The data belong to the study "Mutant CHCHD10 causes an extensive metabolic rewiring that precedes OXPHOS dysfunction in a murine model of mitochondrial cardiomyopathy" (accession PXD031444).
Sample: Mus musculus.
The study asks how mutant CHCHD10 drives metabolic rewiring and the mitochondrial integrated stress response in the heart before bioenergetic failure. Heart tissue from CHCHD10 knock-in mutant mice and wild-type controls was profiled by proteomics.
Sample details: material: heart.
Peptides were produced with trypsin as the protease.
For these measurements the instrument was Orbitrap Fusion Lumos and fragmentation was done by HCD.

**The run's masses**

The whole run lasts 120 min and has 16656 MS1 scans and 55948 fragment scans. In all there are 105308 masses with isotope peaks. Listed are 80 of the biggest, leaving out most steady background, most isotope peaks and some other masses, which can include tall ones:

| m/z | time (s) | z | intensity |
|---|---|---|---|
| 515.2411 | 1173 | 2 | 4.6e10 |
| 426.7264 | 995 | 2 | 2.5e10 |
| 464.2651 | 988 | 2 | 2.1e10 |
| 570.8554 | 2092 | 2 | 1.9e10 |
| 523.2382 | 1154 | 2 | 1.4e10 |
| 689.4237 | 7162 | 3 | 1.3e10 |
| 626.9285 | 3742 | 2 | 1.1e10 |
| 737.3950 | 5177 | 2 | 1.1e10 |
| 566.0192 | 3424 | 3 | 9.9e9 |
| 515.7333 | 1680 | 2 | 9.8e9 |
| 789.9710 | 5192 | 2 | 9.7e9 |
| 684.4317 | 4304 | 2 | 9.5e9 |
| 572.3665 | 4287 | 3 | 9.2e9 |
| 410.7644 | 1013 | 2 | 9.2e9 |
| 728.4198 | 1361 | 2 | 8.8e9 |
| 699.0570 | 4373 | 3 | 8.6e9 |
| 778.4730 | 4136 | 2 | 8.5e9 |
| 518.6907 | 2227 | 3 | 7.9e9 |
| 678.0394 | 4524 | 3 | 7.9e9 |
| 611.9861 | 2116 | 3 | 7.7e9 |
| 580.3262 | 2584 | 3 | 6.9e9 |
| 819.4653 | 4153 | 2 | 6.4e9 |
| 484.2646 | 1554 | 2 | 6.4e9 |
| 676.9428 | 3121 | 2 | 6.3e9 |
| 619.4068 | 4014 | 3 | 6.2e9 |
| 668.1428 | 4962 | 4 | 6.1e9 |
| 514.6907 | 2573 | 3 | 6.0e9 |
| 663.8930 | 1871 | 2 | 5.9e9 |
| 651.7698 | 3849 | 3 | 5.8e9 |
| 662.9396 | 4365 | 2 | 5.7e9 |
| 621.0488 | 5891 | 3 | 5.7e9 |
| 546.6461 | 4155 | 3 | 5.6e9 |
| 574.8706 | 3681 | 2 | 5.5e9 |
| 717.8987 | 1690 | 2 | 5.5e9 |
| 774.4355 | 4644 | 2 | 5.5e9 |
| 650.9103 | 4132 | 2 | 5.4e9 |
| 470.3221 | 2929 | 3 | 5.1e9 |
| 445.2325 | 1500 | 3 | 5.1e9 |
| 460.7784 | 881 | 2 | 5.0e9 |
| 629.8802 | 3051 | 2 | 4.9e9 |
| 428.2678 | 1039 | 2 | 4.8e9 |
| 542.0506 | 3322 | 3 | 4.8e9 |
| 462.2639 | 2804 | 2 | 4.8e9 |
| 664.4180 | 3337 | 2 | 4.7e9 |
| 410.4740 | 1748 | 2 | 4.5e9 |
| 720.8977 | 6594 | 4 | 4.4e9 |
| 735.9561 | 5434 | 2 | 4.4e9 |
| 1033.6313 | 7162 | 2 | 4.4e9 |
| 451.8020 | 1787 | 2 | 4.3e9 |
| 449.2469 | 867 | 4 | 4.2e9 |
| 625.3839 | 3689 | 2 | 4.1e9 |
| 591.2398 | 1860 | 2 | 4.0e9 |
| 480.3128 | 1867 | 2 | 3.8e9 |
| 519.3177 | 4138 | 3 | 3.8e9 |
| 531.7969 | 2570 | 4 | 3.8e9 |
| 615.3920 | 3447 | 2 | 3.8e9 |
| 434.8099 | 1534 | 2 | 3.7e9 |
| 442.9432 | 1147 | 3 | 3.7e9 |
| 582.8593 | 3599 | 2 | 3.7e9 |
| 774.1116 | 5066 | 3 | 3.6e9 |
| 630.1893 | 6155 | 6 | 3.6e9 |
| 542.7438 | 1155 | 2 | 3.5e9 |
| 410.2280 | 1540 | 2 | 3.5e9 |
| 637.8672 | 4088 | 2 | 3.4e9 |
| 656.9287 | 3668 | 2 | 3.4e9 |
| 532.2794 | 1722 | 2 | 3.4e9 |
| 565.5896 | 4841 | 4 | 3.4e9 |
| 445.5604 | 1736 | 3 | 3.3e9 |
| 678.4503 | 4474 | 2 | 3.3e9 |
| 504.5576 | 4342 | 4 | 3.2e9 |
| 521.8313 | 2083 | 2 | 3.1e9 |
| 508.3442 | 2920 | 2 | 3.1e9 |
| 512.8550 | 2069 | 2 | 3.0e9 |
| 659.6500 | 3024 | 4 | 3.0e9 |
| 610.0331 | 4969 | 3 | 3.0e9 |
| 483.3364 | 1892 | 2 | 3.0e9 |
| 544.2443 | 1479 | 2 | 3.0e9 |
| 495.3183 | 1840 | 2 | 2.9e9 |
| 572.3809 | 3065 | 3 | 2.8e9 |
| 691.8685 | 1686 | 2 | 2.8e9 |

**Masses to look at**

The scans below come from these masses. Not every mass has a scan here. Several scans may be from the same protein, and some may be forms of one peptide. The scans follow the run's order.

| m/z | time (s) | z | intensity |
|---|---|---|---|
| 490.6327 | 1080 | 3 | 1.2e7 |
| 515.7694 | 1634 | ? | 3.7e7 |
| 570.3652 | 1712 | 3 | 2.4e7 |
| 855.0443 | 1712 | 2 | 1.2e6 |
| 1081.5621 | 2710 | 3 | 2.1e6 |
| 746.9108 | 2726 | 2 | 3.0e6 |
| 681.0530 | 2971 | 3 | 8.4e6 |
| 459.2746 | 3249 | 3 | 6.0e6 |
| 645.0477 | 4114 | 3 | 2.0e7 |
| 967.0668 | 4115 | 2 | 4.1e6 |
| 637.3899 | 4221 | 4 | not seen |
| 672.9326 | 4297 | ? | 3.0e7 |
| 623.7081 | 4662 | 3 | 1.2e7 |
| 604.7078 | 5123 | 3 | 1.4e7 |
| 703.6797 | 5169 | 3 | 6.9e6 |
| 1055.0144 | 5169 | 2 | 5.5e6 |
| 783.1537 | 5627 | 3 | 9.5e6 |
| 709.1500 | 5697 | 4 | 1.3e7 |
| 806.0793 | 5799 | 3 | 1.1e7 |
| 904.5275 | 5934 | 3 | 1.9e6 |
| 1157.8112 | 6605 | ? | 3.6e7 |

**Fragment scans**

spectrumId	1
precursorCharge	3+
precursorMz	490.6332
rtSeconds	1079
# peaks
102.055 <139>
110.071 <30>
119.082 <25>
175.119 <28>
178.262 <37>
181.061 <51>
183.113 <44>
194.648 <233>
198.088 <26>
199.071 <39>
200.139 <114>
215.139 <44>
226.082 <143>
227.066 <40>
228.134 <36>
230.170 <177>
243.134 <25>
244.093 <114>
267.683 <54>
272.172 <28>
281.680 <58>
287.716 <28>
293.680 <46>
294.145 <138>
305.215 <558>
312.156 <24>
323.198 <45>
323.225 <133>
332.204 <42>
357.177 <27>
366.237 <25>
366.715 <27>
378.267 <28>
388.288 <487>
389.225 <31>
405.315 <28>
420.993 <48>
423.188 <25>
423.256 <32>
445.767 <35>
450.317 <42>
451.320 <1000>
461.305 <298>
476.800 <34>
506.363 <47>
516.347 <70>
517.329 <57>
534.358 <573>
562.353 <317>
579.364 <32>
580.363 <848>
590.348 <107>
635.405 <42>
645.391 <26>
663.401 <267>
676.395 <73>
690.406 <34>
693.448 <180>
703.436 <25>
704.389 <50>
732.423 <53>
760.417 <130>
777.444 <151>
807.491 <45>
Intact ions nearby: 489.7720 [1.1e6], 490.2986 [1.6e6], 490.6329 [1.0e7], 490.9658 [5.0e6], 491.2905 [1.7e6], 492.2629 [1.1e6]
Plausible peptides:
#1 TK[TMTpro]ENLEK[TMTpro] 95%
Peak labels: 102.055 imm. E | 200.139 int NL-28 | 215.139 int LE-28 | 226.082 int EN-18 | 228.134 int NL | 243.134 int LE | 244.093 int EN | 267.683 b2^2+ | 281.680 y2-18^2+ | 305.215 intact tag | 323.198 b3-18^2+ | 332.204 b3^2+ | 357.177 int ENL | 389.225 b4^2+ | 445.767 b5^2+ | 451.320 y1 | 506.363 a2 | 516.347 b2-18 | 517.329 b2-17 | 534.358 b2 | 562.353 y2-18 | 580.363 y2 | 635.405 a3 | 645.391 b3-18 | 663.401 b3 | 676.395 int K[TMTpro]EN | 693.448 y3 | 760.417 b4-17 | 777.444 b4 | 807.491 y4

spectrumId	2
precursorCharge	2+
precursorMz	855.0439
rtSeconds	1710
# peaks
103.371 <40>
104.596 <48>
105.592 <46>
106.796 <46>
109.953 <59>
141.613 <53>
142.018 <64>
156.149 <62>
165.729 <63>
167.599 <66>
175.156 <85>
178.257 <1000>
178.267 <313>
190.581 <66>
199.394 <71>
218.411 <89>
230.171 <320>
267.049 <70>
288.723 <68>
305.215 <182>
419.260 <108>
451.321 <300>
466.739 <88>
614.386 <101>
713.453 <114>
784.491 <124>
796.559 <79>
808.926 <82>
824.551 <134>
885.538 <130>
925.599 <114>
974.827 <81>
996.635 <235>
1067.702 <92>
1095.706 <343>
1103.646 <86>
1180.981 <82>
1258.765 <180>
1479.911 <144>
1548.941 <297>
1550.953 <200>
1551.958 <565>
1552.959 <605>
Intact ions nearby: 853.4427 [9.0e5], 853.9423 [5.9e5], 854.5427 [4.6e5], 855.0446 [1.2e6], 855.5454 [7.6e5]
Plausible peptides:
#1 [TMTpro]-SK[TMTpro]TAVYK[TMTpro] 99%
Peak labels: 305.215 intact tag | 451.321 y1 | 614.386 y2 | 713.453 y3 | 784.491 y4 | 796.559 a2 | 824.551 b2 | 885.538 y5 | 925.599 b3 | 996.635 b4 | 1095.706 b5 | 1258.765 b6

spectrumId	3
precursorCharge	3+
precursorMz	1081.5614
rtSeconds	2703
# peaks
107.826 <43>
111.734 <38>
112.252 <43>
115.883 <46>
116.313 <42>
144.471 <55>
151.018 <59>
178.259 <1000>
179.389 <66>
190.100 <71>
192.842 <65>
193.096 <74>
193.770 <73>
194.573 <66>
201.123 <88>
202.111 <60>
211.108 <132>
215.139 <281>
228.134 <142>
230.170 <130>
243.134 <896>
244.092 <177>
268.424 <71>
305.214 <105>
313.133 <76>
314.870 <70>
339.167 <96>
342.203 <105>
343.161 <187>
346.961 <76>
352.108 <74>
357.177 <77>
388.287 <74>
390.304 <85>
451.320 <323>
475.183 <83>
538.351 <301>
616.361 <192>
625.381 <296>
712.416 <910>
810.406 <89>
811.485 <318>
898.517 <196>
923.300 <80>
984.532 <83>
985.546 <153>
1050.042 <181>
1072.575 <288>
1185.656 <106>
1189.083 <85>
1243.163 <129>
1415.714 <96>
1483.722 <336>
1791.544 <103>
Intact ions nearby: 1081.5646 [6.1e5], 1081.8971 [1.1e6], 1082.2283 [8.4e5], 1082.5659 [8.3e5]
Plausible peptides:
#1 IEVQDSSGGTTALRPSASTQALSSSVSSSK[TMTpro] 90%
Peak labels: 201.123 int LS | 215.139 a2 | 228.134 int VQ | 243.134 b2 | 244.092 int QD | 305.214 intact tag | 339.167 int EVQ-18 | 342.203 b3 | 343.161 int VQD | 357.177 int EVQ | 451.320 y1 | 538.351 y2 | 625.381 y3 | 712.416 y4 | 811.485 y5 | 898.517 y6 | 985.546 y7 | 1072.575 y8 | 1185.656 y9 | 1415.714 b14

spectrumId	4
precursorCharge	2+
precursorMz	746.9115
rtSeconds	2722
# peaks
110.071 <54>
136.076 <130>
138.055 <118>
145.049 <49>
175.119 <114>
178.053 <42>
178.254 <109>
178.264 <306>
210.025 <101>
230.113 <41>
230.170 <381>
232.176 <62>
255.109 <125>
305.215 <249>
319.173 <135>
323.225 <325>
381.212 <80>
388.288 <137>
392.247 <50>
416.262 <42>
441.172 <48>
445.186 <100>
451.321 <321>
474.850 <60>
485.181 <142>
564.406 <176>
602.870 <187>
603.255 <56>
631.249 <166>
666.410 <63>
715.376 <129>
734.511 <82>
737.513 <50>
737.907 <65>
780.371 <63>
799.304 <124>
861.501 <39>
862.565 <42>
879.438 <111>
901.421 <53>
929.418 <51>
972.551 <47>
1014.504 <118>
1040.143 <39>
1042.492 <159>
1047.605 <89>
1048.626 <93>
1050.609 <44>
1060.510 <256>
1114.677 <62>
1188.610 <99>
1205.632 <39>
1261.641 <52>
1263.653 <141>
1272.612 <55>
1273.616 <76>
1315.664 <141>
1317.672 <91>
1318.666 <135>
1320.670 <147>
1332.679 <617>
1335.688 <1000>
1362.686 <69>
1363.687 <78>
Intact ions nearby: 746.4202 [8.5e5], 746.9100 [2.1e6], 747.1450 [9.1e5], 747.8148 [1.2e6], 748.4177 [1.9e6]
Plausible peptides:
#1 [Acetyl]-MDRGEQGLLK[TMTpro] 99%
Peak labels: 305.215 intact tag | 445.186 b3 | 451.321 y1 | 485.181 b4-17 | 564.406 y2 | 602.870 y8^2+ | 603.255 a5 | 631.249 b5 | 734.511 y4 | 737.907 precursor-18^2+ | 799.304 b7-17 | 862.565 y5 | 901.421 a8 | 929.418 b8 | 1014.504 a9 | 1042.492 b9 | 1048.626 y7

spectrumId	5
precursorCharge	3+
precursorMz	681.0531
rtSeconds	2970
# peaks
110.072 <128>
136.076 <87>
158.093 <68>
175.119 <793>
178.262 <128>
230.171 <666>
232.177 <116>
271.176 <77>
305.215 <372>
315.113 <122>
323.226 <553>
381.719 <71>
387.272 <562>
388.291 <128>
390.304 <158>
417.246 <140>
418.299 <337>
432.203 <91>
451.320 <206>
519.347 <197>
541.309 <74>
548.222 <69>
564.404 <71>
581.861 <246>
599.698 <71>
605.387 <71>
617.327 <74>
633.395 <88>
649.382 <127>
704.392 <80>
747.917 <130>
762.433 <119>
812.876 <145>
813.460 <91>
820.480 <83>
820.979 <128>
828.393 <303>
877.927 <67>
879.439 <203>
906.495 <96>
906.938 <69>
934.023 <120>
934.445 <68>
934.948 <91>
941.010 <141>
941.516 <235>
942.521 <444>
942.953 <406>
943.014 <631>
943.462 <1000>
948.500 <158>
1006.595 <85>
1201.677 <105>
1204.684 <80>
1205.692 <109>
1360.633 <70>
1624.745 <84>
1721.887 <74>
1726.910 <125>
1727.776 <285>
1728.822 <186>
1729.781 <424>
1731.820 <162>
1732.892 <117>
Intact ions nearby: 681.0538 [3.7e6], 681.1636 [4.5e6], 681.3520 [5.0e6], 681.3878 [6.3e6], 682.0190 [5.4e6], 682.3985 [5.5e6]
Plausible peptides:
#1 [Acetyl]-SDK[TMTpro]SDLK[TMTpro]AELER 90%
Peak labels: 158.093 y1-17 | 175.119 y1 | 305.215 intact tag | 417.246 y3 | 581.861 y7^2+ | 599.698 y10^3+ | 617.327 y5 | 649.382 a3 | 879.439 b5 | 934.023 b11^2+

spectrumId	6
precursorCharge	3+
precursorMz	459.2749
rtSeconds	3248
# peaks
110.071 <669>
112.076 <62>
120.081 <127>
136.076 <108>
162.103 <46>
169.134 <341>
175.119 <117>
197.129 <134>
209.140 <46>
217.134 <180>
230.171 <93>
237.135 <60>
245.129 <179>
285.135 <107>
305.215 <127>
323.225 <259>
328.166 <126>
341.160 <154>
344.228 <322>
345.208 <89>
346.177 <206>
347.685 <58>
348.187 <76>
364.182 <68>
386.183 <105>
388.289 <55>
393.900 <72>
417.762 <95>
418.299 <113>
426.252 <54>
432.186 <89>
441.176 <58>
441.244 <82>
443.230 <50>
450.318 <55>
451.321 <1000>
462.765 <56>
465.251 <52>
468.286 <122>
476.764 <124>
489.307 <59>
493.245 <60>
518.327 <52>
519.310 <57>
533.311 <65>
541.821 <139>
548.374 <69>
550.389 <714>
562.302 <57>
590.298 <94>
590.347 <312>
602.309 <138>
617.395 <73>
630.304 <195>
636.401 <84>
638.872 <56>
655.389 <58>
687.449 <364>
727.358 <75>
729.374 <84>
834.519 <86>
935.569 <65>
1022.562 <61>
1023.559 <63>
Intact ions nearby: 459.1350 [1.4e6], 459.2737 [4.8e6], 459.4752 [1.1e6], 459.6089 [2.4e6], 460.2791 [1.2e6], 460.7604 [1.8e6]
Plausible peptides:
#1 VPPFTFHVK[TMTpro] 99%
Peak labels: 110.071 imm. H | 120.081 imm. F | 169.134 a2 | 197.129 b2 | 209.140 int HV-28 | 217.134 int PF-28 | 237.135 int HV | 245.129 int PF | 285.135 int FH | 305.215 intact tag | 328.166 int PFT-18 | 344.228 y3^2+ | 346.177 int PFT | 386.183 int TFH | 393.900 y7^3+ | 417.762 y4^2+ | 426.252 y8^3+ | 443.230 int PPFT | 451.321 y1 | 468.286 y5^2+ | 493.245 int PFTF | 533.311 y6-17^2+ | 541.821 y6^2+ | 550.389 y2 | 590.298 int PPFTF | 590.347 y7^2+ | 630.304 int PFTFH | 638.872 y8^2+ | 687.449 y3 | 727.358 int PPFTFH | 729.374 int PFTFHV | 834.519 y4 | 935.569 y5

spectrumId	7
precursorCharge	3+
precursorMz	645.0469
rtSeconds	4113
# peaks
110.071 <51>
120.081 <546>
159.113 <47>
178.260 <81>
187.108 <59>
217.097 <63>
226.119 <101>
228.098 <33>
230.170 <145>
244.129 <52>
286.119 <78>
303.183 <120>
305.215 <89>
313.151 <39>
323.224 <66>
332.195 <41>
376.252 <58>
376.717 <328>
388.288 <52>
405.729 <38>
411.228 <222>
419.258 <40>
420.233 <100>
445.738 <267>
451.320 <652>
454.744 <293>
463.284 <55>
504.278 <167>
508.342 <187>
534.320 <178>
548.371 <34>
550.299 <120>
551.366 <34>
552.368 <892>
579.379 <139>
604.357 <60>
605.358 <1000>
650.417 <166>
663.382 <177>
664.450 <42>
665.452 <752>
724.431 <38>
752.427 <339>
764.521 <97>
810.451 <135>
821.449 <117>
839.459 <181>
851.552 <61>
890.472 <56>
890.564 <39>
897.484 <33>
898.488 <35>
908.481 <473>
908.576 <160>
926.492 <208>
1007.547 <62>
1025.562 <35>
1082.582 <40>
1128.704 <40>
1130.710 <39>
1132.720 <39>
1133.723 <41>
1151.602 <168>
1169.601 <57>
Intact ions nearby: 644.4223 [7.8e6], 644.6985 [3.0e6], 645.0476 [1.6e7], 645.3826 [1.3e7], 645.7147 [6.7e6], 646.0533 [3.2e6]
Plausible peptides:
#1 [TMTpro]-ASAAFSSVGSVITK[TMTpro] 99%
Peak labels: 120.081 imm. F | 159.113 int SV-28 | 187.108 int SV | 226.119 int SVG-18 | 244.129 int SVG | 305.215 intact tag | 376.252 b1 | 451.320 y1 | 463.284 b2 | 534.320 b3 | 552.368 y2 | 605.358 b4 | 665.452 y3 | 724.431 a5 | 752.427 b5 | 764.521 y4 | 821.449 b6-18 | 839.459 b6 | 851.552 y5 | 890.564 y6-18 | 908.481 b7-18 | 908.576 y6 | 926.492 b7 | 1007.547 b8-18 | 1025.562 b8 | 1082.582 b9 | 1151.602 b10-18
Looks chimeric with: [TMTpro]-NMLFSGTNIAAGK[TMTpro], 3+, precursor 644.70. Ions: 508.342 y2 | 550.299 b2 | 579.379 y3 | 650.417 y4 | 663.382 b3 | 810.451 b4 | 897.484 b5 | 1169.601 b8

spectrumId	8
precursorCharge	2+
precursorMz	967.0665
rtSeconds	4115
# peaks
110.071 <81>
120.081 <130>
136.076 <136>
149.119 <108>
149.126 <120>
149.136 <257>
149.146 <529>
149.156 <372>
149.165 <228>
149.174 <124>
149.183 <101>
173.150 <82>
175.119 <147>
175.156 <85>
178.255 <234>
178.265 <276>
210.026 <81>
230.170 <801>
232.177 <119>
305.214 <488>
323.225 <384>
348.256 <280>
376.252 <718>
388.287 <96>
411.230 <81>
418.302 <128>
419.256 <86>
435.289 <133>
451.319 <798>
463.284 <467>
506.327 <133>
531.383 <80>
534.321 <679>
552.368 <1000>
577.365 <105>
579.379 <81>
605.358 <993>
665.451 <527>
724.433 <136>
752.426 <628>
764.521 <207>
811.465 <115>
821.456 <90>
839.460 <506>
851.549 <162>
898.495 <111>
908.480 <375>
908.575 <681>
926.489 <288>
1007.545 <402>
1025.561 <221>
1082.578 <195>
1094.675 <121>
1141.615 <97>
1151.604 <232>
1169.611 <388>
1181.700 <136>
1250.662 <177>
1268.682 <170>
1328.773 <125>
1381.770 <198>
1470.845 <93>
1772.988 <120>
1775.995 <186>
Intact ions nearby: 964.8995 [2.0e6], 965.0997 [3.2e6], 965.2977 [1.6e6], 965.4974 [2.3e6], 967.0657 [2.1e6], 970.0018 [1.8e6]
Same neutral mass as scan 7, in a different charge state and at about the same time. Shared peaks include that scan's b8, b9, y1, y2, y3, y4, y5 and y6.
Plausible peptides:
#1 [TMTpro]-ASAAFSSVGSVITK[TMTpro] 99%
Peak labels: 120.081 imm. F | 305.214 intact tag | 348.256 a1 | 376.252 b1 | 435.289 a2 | 451.319 y1 | 463.284 b2 | 506.327 a3 | 534.321 b3 | 552.368 y2 | 577.365 a4 | 605.358 b4 | 665.451 y3 | 724.433 a5 | 752.426 b5 | 764.521 y4 | 811.465 a6 | 821.456 b6-18 | 839.460 b6 | 851.549 y5 | 898.495 a7 | 908.480 b7-18 | 908.575 y6 | 926.489 b7 | 1007.545 b8-18 | 1025.561 b8 | 1082.578 b9 | 1094.675 y8 | 1141.615 a10 | 1151.604 b10-18 | 1169.611 b10 | 1181.700 y9 | 1250.662 b11-18 | 1268.682 b11 | 1328.773 y10 | 1381.770 b12 | 1470.845 y12

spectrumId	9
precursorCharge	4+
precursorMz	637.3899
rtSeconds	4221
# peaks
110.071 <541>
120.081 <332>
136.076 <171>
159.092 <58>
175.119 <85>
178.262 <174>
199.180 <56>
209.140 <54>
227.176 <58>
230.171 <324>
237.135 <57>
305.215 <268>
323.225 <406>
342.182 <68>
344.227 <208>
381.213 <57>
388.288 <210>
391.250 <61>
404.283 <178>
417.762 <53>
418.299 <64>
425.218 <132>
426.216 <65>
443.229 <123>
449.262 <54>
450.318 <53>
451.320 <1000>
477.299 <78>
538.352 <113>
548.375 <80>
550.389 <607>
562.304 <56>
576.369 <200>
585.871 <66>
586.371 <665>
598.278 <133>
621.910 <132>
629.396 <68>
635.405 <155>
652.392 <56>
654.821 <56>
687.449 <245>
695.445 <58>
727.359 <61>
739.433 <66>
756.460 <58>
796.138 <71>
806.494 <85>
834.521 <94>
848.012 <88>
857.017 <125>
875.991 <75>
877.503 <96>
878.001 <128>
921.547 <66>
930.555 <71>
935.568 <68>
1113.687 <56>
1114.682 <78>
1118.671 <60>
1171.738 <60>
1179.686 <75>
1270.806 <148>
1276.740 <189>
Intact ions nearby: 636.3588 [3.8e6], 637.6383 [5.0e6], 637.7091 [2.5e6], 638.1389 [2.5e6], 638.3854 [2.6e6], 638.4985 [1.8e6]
Against scan 6, the neutral mass is about 1170.73 Da heavier. Recurring here: scan 6's y1, y2, y3, y3^2+, y4, y4^2+ and y5.
Plausible peptides:
#1 [TMTpro]-TAVYK[TMTpro]VPPFTFHVK[TMTpro] 99%
Peak labels: 110.071 imm. H | 120.081 imm. F | 136.076 imm. Y | 209.140 int HV-28 | 237.135 int HV | 305.215 intact tag | 342.182 int PPF | 344.227 y3^2+ | 417.762 y4^2+ | 443.229 int PPFT | 451.320 y1 | 477.299 b2 | 548.375 a3 | 550.389 y2 | 576.369 b3 | 586.371 b5^2+ | 687.449 y3 | 695.445 int VYK[TMTpro] | 727.359 int PPFTFH | 739.433 b4 | 806.494 b9^2+ | 834.521 y4 | 848.012 b10-18^2+ | 857.017 b10^2+ | 921.547 b11-18^2+ | 930.555 b11^2+ | 935.568 y5 | 1171.738 b5 | 1179.686 y7 | 1270.806 b6 | 1276.740 y8

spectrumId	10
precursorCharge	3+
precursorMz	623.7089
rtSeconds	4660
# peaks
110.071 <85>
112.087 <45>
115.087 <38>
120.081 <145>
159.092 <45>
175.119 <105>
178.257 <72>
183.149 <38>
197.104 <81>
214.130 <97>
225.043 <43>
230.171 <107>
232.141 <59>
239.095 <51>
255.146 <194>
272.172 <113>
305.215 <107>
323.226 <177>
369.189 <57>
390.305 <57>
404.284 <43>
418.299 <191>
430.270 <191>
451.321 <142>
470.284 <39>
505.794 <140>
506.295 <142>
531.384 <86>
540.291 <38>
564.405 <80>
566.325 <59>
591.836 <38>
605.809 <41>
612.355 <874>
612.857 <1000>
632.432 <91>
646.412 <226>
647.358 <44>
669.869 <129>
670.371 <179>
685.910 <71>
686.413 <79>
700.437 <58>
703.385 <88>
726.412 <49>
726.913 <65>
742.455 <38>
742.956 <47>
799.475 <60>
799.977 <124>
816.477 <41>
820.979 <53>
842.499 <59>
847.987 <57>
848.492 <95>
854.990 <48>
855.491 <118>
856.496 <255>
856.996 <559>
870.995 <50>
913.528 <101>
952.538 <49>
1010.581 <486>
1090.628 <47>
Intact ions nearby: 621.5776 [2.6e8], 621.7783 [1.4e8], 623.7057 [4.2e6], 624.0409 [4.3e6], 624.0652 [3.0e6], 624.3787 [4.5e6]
Plausible peptides:
#1 [TMTpro]-ILN[Deamidated]GRPPLGFLNPR 99%
Peak labels: 112.087 imm. R-17 | 120.081 imm. F | 175.119 y1 | 214.130 int GR | 255.146 y2-17 | 272.172 y2 | 305.215 intact tag | 369.189 y3-17 | 390.305 a1 | 418.299 b1 | 430.270 b5^2+ | 470.284 b6-17^2+ | 505.794 y9^2+ | 506.295 y9^2+ isotope | 531.384 b2 | 612.355 y11^2+ | 612.857 y11^2+ isotope | 646.412 b3 | 669.869 y12^2+ | 670.371 y12^2+ isotope | 685.910 b10^2+ | 686.413 b10^2+ isotope | 703.385 y6 | 726.412 y13^2+ | 726.913 y13^2+ isotope | 742.455 b11^2+ | 742.956 b11^2+ isotope | 799.475 b12^2+ | 816.477 y7 | 913.528 y8 | 1010.581 y9

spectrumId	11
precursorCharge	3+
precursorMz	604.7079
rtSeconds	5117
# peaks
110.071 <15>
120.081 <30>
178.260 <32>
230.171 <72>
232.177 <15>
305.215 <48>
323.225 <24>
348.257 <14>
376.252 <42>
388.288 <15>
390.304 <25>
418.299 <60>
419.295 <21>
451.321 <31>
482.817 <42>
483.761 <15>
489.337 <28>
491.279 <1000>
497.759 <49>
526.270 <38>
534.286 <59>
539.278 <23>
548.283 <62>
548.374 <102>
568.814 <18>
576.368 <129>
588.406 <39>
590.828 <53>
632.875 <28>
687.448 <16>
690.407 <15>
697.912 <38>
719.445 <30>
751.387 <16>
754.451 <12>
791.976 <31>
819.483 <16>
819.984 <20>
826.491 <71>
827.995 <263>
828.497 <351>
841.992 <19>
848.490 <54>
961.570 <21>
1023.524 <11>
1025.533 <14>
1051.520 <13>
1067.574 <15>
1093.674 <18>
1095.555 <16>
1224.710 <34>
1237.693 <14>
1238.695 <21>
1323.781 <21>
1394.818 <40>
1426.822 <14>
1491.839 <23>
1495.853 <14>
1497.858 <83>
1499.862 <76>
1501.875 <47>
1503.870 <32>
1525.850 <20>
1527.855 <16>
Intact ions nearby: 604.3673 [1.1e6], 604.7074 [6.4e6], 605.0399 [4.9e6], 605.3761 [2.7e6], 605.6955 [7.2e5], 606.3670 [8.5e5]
Plausible peptides:
#1 [TMTpro]-IAVMELFRPK[TMTpro] 99%
Peak labels: 120.081 imm. F | 305.215 intact tag | 390.304 a1 | 418.299 b1 | 451.321 y1 | 482.817 y5^2+ | 489.337 b2 | 548.374 y2 | 588.406 b3 | 632.875 b8^2+ | 687.448 y3-17 | 697.912 y9^2+ | 719.445 b4 | 848.490 b5 | 961.570 b6 | 1093.674 y6 | 1224.710 y7 | 1323.781 y8 | 1394.818 y9

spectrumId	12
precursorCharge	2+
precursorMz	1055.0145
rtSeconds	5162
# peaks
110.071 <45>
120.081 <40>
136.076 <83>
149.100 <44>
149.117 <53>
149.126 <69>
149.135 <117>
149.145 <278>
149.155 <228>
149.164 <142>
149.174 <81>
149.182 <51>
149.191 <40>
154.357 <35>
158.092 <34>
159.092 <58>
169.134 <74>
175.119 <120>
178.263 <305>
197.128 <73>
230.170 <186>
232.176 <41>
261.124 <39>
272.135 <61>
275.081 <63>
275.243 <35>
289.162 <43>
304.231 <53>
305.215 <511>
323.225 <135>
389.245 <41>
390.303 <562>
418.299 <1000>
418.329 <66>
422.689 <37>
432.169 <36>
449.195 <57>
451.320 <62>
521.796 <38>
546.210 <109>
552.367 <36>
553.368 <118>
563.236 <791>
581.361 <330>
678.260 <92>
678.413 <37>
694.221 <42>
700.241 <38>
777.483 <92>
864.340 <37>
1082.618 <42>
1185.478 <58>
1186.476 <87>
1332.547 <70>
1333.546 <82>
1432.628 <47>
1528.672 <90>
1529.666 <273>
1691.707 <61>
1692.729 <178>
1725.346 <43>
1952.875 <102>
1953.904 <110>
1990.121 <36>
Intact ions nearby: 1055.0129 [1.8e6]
Plausible peptides:
#1 [TMTpro]-IYPVFGTYWDNC[Carbamidomethyl]NR 99%
Peak labels: 120.081 imm. F | 136.076 imm. Y | 158.092 y1-17 | 159.092 imm. W | 169.134 int PV-28 | 175.119 y1 | 197.128 int PV | 261.124 int YP | 272.135 y2-17 | 275.081 int NC[Carbamidomethyl] | 289.162 y2 | 305.215 intact tag | 390.303 a1 | 418.299 b1 | 432.169 y3-17 | 449.195 y3 | 546.210 y4-17 | 553.368 a2 | 563.236 y4 | 581.361 b2 | 678.260 y5 | 678.413 b3 | 777.483 b4 | 864.340 y6 | 1082.618 b7 | 1185.478 y9 | 1332.547 y10 | 1333.546 y10 isotope | 1528.672 y12

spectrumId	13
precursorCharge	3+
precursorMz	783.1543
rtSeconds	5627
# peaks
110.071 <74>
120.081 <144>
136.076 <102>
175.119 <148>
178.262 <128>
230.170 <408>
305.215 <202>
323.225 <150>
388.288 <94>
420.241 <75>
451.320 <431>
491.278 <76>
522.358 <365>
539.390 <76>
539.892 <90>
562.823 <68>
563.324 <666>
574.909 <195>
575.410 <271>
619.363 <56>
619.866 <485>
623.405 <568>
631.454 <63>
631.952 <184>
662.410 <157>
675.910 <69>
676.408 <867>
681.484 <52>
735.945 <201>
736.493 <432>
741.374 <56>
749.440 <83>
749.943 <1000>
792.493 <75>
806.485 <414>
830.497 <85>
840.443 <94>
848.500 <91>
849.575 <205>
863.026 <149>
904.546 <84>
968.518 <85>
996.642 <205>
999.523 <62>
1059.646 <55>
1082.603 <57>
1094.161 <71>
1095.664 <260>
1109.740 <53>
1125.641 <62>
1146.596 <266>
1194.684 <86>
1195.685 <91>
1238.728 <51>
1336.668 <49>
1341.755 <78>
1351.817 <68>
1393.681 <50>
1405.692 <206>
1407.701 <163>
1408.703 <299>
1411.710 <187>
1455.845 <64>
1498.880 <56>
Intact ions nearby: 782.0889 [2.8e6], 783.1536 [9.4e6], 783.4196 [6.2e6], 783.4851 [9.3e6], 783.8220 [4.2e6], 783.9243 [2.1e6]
Plausible peptides:
#1 [TMTpro]-GESK[TMTpro]DLLFILTAK[TMTpro] 99%
Peak labels: 120.081 imm. F | 305.215 intact tag | 451.320 y1 | 491.278 b2 | 522.358 y2 | 563.324 b5^2+ | 619.866 b6^2+ | 623.405 y3 | 676.408 b7^2+ | 736.493 y4 | 749.943 b8^2+ | 806.485 b9^2+ | 849.575 y5 | 863.026 b10^2+ | 904.546 b11-18^2+ | 996.642 y6 | 1125.641 b5 | 1238.728 b6 | 1351.817 b7 | 1498.880 b8
Looks chimeric with: [TMTpro]-DFSSVFQYLR, 2+, precursor 783.42. Ions: 175.119 y1 | 741.374 b4 | 840.443 b5 | 999.523 y8 | 1146.596 y9

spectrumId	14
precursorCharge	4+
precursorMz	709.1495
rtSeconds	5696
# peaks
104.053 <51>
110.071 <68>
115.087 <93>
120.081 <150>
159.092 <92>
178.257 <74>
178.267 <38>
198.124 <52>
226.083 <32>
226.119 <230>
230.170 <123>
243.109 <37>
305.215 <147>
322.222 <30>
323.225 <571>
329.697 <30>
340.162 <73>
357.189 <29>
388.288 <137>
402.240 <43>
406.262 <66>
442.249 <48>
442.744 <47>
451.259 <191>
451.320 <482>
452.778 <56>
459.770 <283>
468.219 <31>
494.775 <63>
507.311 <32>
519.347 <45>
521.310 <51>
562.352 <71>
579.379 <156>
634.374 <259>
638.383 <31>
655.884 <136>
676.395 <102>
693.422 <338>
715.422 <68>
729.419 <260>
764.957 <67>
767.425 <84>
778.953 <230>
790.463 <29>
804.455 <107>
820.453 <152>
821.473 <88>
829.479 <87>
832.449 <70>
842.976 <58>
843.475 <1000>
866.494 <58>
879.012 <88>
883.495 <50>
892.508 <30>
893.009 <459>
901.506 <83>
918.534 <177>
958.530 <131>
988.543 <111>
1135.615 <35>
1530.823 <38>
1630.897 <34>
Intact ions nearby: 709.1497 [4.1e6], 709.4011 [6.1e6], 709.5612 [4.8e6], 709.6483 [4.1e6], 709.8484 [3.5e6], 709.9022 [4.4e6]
Plausible peptides: unknown

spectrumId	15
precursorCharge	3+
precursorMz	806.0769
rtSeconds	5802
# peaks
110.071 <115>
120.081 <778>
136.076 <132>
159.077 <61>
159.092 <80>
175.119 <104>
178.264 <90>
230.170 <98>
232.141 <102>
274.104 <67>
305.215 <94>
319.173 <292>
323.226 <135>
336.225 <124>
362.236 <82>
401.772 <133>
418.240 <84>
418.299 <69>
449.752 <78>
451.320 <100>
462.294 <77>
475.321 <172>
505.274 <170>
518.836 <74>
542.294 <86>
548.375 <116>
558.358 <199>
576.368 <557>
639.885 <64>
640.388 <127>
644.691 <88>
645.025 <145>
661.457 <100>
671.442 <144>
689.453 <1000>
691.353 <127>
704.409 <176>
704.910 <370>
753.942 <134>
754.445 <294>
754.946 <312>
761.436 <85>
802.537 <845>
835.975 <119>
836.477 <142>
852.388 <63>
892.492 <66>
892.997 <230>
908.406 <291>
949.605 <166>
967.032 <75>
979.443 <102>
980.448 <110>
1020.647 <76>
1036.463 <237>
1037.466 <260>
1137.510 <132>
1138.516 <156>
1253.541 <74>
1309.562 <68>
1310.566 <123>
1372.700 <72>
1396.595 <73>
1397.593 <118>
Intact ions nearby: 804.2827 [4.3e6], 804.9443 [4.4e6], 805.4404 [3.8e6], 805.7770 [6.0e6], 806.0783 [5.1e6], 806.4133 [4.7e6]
Plausible peptides:
#1 [TMTpro]-GLTLLFASGDTGAGC[Carbamidomethyl]WSVSGR 90%
Peak labels: 120.081 imm. F | 159.077 int AS | 159.092 imm. W | 175.119 y1 | 232.141 y2 | 274.104 int GDT | 305.215 intact tag | 319.173 y3 | 362.236 b1 | 418.240 y4 | 475.321 b2 | 505.274 y5 | 548.375 a3 | 558.358 b3-18 | 576.368 b3 | 661.457 a4 | 671.442 b4-18 | 689.453 b4 | 691.353 y6 | 802.537 b5 | 908.406 y8 | 949.605 b6 | 979.443 y9 | 980.448 y9 isotope | 1020.647 b7 | 1036.463 y10 | 1037.466 y10 isotope | 1137.510 y11 | 1138.516 y11 isotope | 1309.562 y13 | 1396.595 y14 | 1397.593 y14 isotope

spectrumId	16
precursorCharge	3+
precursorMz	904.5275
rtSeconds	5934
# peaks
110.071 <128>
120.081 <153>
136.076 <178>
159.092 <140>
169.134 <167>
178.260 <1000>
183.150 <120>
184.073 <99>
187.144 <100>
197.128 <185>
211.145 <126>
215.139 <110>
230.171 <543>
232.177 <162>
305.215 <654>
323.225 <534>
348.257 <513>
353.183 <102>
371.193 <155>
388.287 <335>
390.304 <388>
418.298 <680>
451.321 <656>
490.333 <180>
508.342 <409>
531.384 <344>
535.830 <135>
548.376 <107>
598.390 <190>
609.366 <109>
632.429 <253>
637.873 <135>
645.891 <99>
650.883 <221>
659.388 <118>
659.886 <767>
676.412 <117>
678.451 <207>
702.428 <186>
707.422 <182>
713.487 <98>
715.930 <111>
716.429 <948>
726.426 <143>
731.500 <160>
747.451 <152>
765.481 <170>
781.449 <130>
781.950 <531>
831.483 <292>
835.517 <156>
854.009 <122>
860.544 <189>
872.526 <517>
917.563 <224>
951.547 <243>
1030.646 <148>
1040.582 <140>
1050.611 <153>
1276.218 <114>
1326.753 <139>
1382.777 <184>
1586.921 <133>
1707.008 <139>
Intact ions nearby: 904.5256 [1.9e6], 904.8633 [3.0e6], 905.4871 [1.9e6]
Plausible peptides:
#1 [TMTpro]-K[TMTpro]GFEFTLMVVGESGLGK[TMTpro] 99%
Peak labels: 120.081 imm. F | 305.215 intact tag | 451.321 y1 | 490.333 y2-18 | 508.342 y2 | 535.830 b4^2+ | 609.366 b5^2+ | 650.883 b6-18^2+ | 659.886 b6^2+ | 678.451 y4 | 707.422 b7-18^2+ | 716.429 b7^2+ | 765.481 y5 | 781.950 b8^2+ | 831.483 b9^2+ | 951.547 y7 | 1050.611 y8

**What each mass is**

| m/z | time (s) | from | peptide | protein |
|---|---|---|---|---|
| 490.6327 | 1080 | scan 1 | TK[TMTpro]ENLEK[TMTpro] | Cavin1 |
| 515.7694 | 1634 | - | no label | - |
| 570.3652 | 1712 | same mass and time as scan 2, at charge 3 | [TMTpro]-SK[TMTpro]TAVYK[TMTpro] | Cavin1 |
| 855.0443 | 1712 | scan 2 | [TMTpro]-SK[TMTpro]TAVYK[TMTpro] | Cavin1 |
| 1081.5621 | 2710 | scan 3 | IEVQDSSGGTTALRPSASTQALSSSVSSSK[TMTpro] | Ddb1 |
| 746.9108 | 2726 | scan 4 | [Acetyl]-MDRGEQGLLK[TMTpro] | Tpd52 (or a close relative) |
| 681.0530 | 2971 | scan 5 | [Acetyl]-SDK[TMTpro]SDLK[TMTpro]AELER | Dync1i2 (or a close relative) |
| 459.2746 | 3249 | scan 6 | VPPFTFHVK[TMTpro] | Cavin1 |
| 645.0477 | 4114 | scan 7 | [TMTpro]-ASAAFSSVGSVITK[TMTpro] | Tpd52 (or a close relative) |
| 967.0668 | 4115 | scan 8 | [TMTpro]-ASAAFSSVGSVITK[TMTpro] | Tpd52 (or a close relative) |
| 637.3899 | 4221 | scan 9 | [TMTpro]-TAVYK[TMTpro]VPPFTFHVK[TMTpro] | Cavin1 |
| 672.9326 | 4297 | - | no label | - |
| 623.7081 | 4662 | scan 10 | [TMTpro]-ILN[Deamidated]GRPPLGFLNPR | Tpp1 |
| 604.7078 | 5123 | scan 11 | [TMTpro]-IAVMELFRPK[TMTpro] | Ddb1 |
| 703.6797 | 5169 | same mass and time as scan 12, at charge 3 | [TMTpro]-IYPVFGTYWDNC[Carbamidomethyl]NR | Tinagl1 |
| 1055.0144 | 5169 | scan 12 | [TMTpro]-IYPVFGTYWDNC[Carbamidomethyl]NR | Tinagl1 |
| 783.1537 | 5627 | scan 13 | [TMTpro]-GESK[TMTpro]DLLFILTAK[TMTpro] | Ddb1 |
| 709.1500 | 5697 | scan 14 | no label | - |
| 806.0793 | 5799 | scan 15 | [TMTpro]-GLTLLFASGDTGAGC[Carbamidomethyl]WSVSGR | Tpp1 |
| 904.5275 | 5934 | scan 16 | [TMTpro]-K[TMTpro]GFEFTLMVVGESGLGK[TMTpro] | Septin2 |
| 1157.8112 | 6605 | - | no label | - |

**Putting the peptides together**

- Scans 1, 2, 6 and 9: 4 peptides of Caveolae-associated protein 1 (Cavin1, O54724). These scans cover residues 261-267 and 313-328 of its 392 residues.
- Scans 3, 11 and 13: 3 peptides of DNA damage-binding protein 1 (Ddb1, Q3U1J4). These scans cover residues 61-83 and 740-769 of its 1140 residues.
- Scans 4, 7 and 8: 2 peptides of Isoform 2 of Tumor protein D52 (Tpd52, Q62393-2). These scans cover residues 1-10 and 110-123 of its 185 residues. Each could also come from a close relative.
- Scans 10 and 15: 2 peptides of Tripeptidyl-peptidase 1 (Tpp1, O89023). These scans cover residues 350-370 and 492-505 of its 562 residues.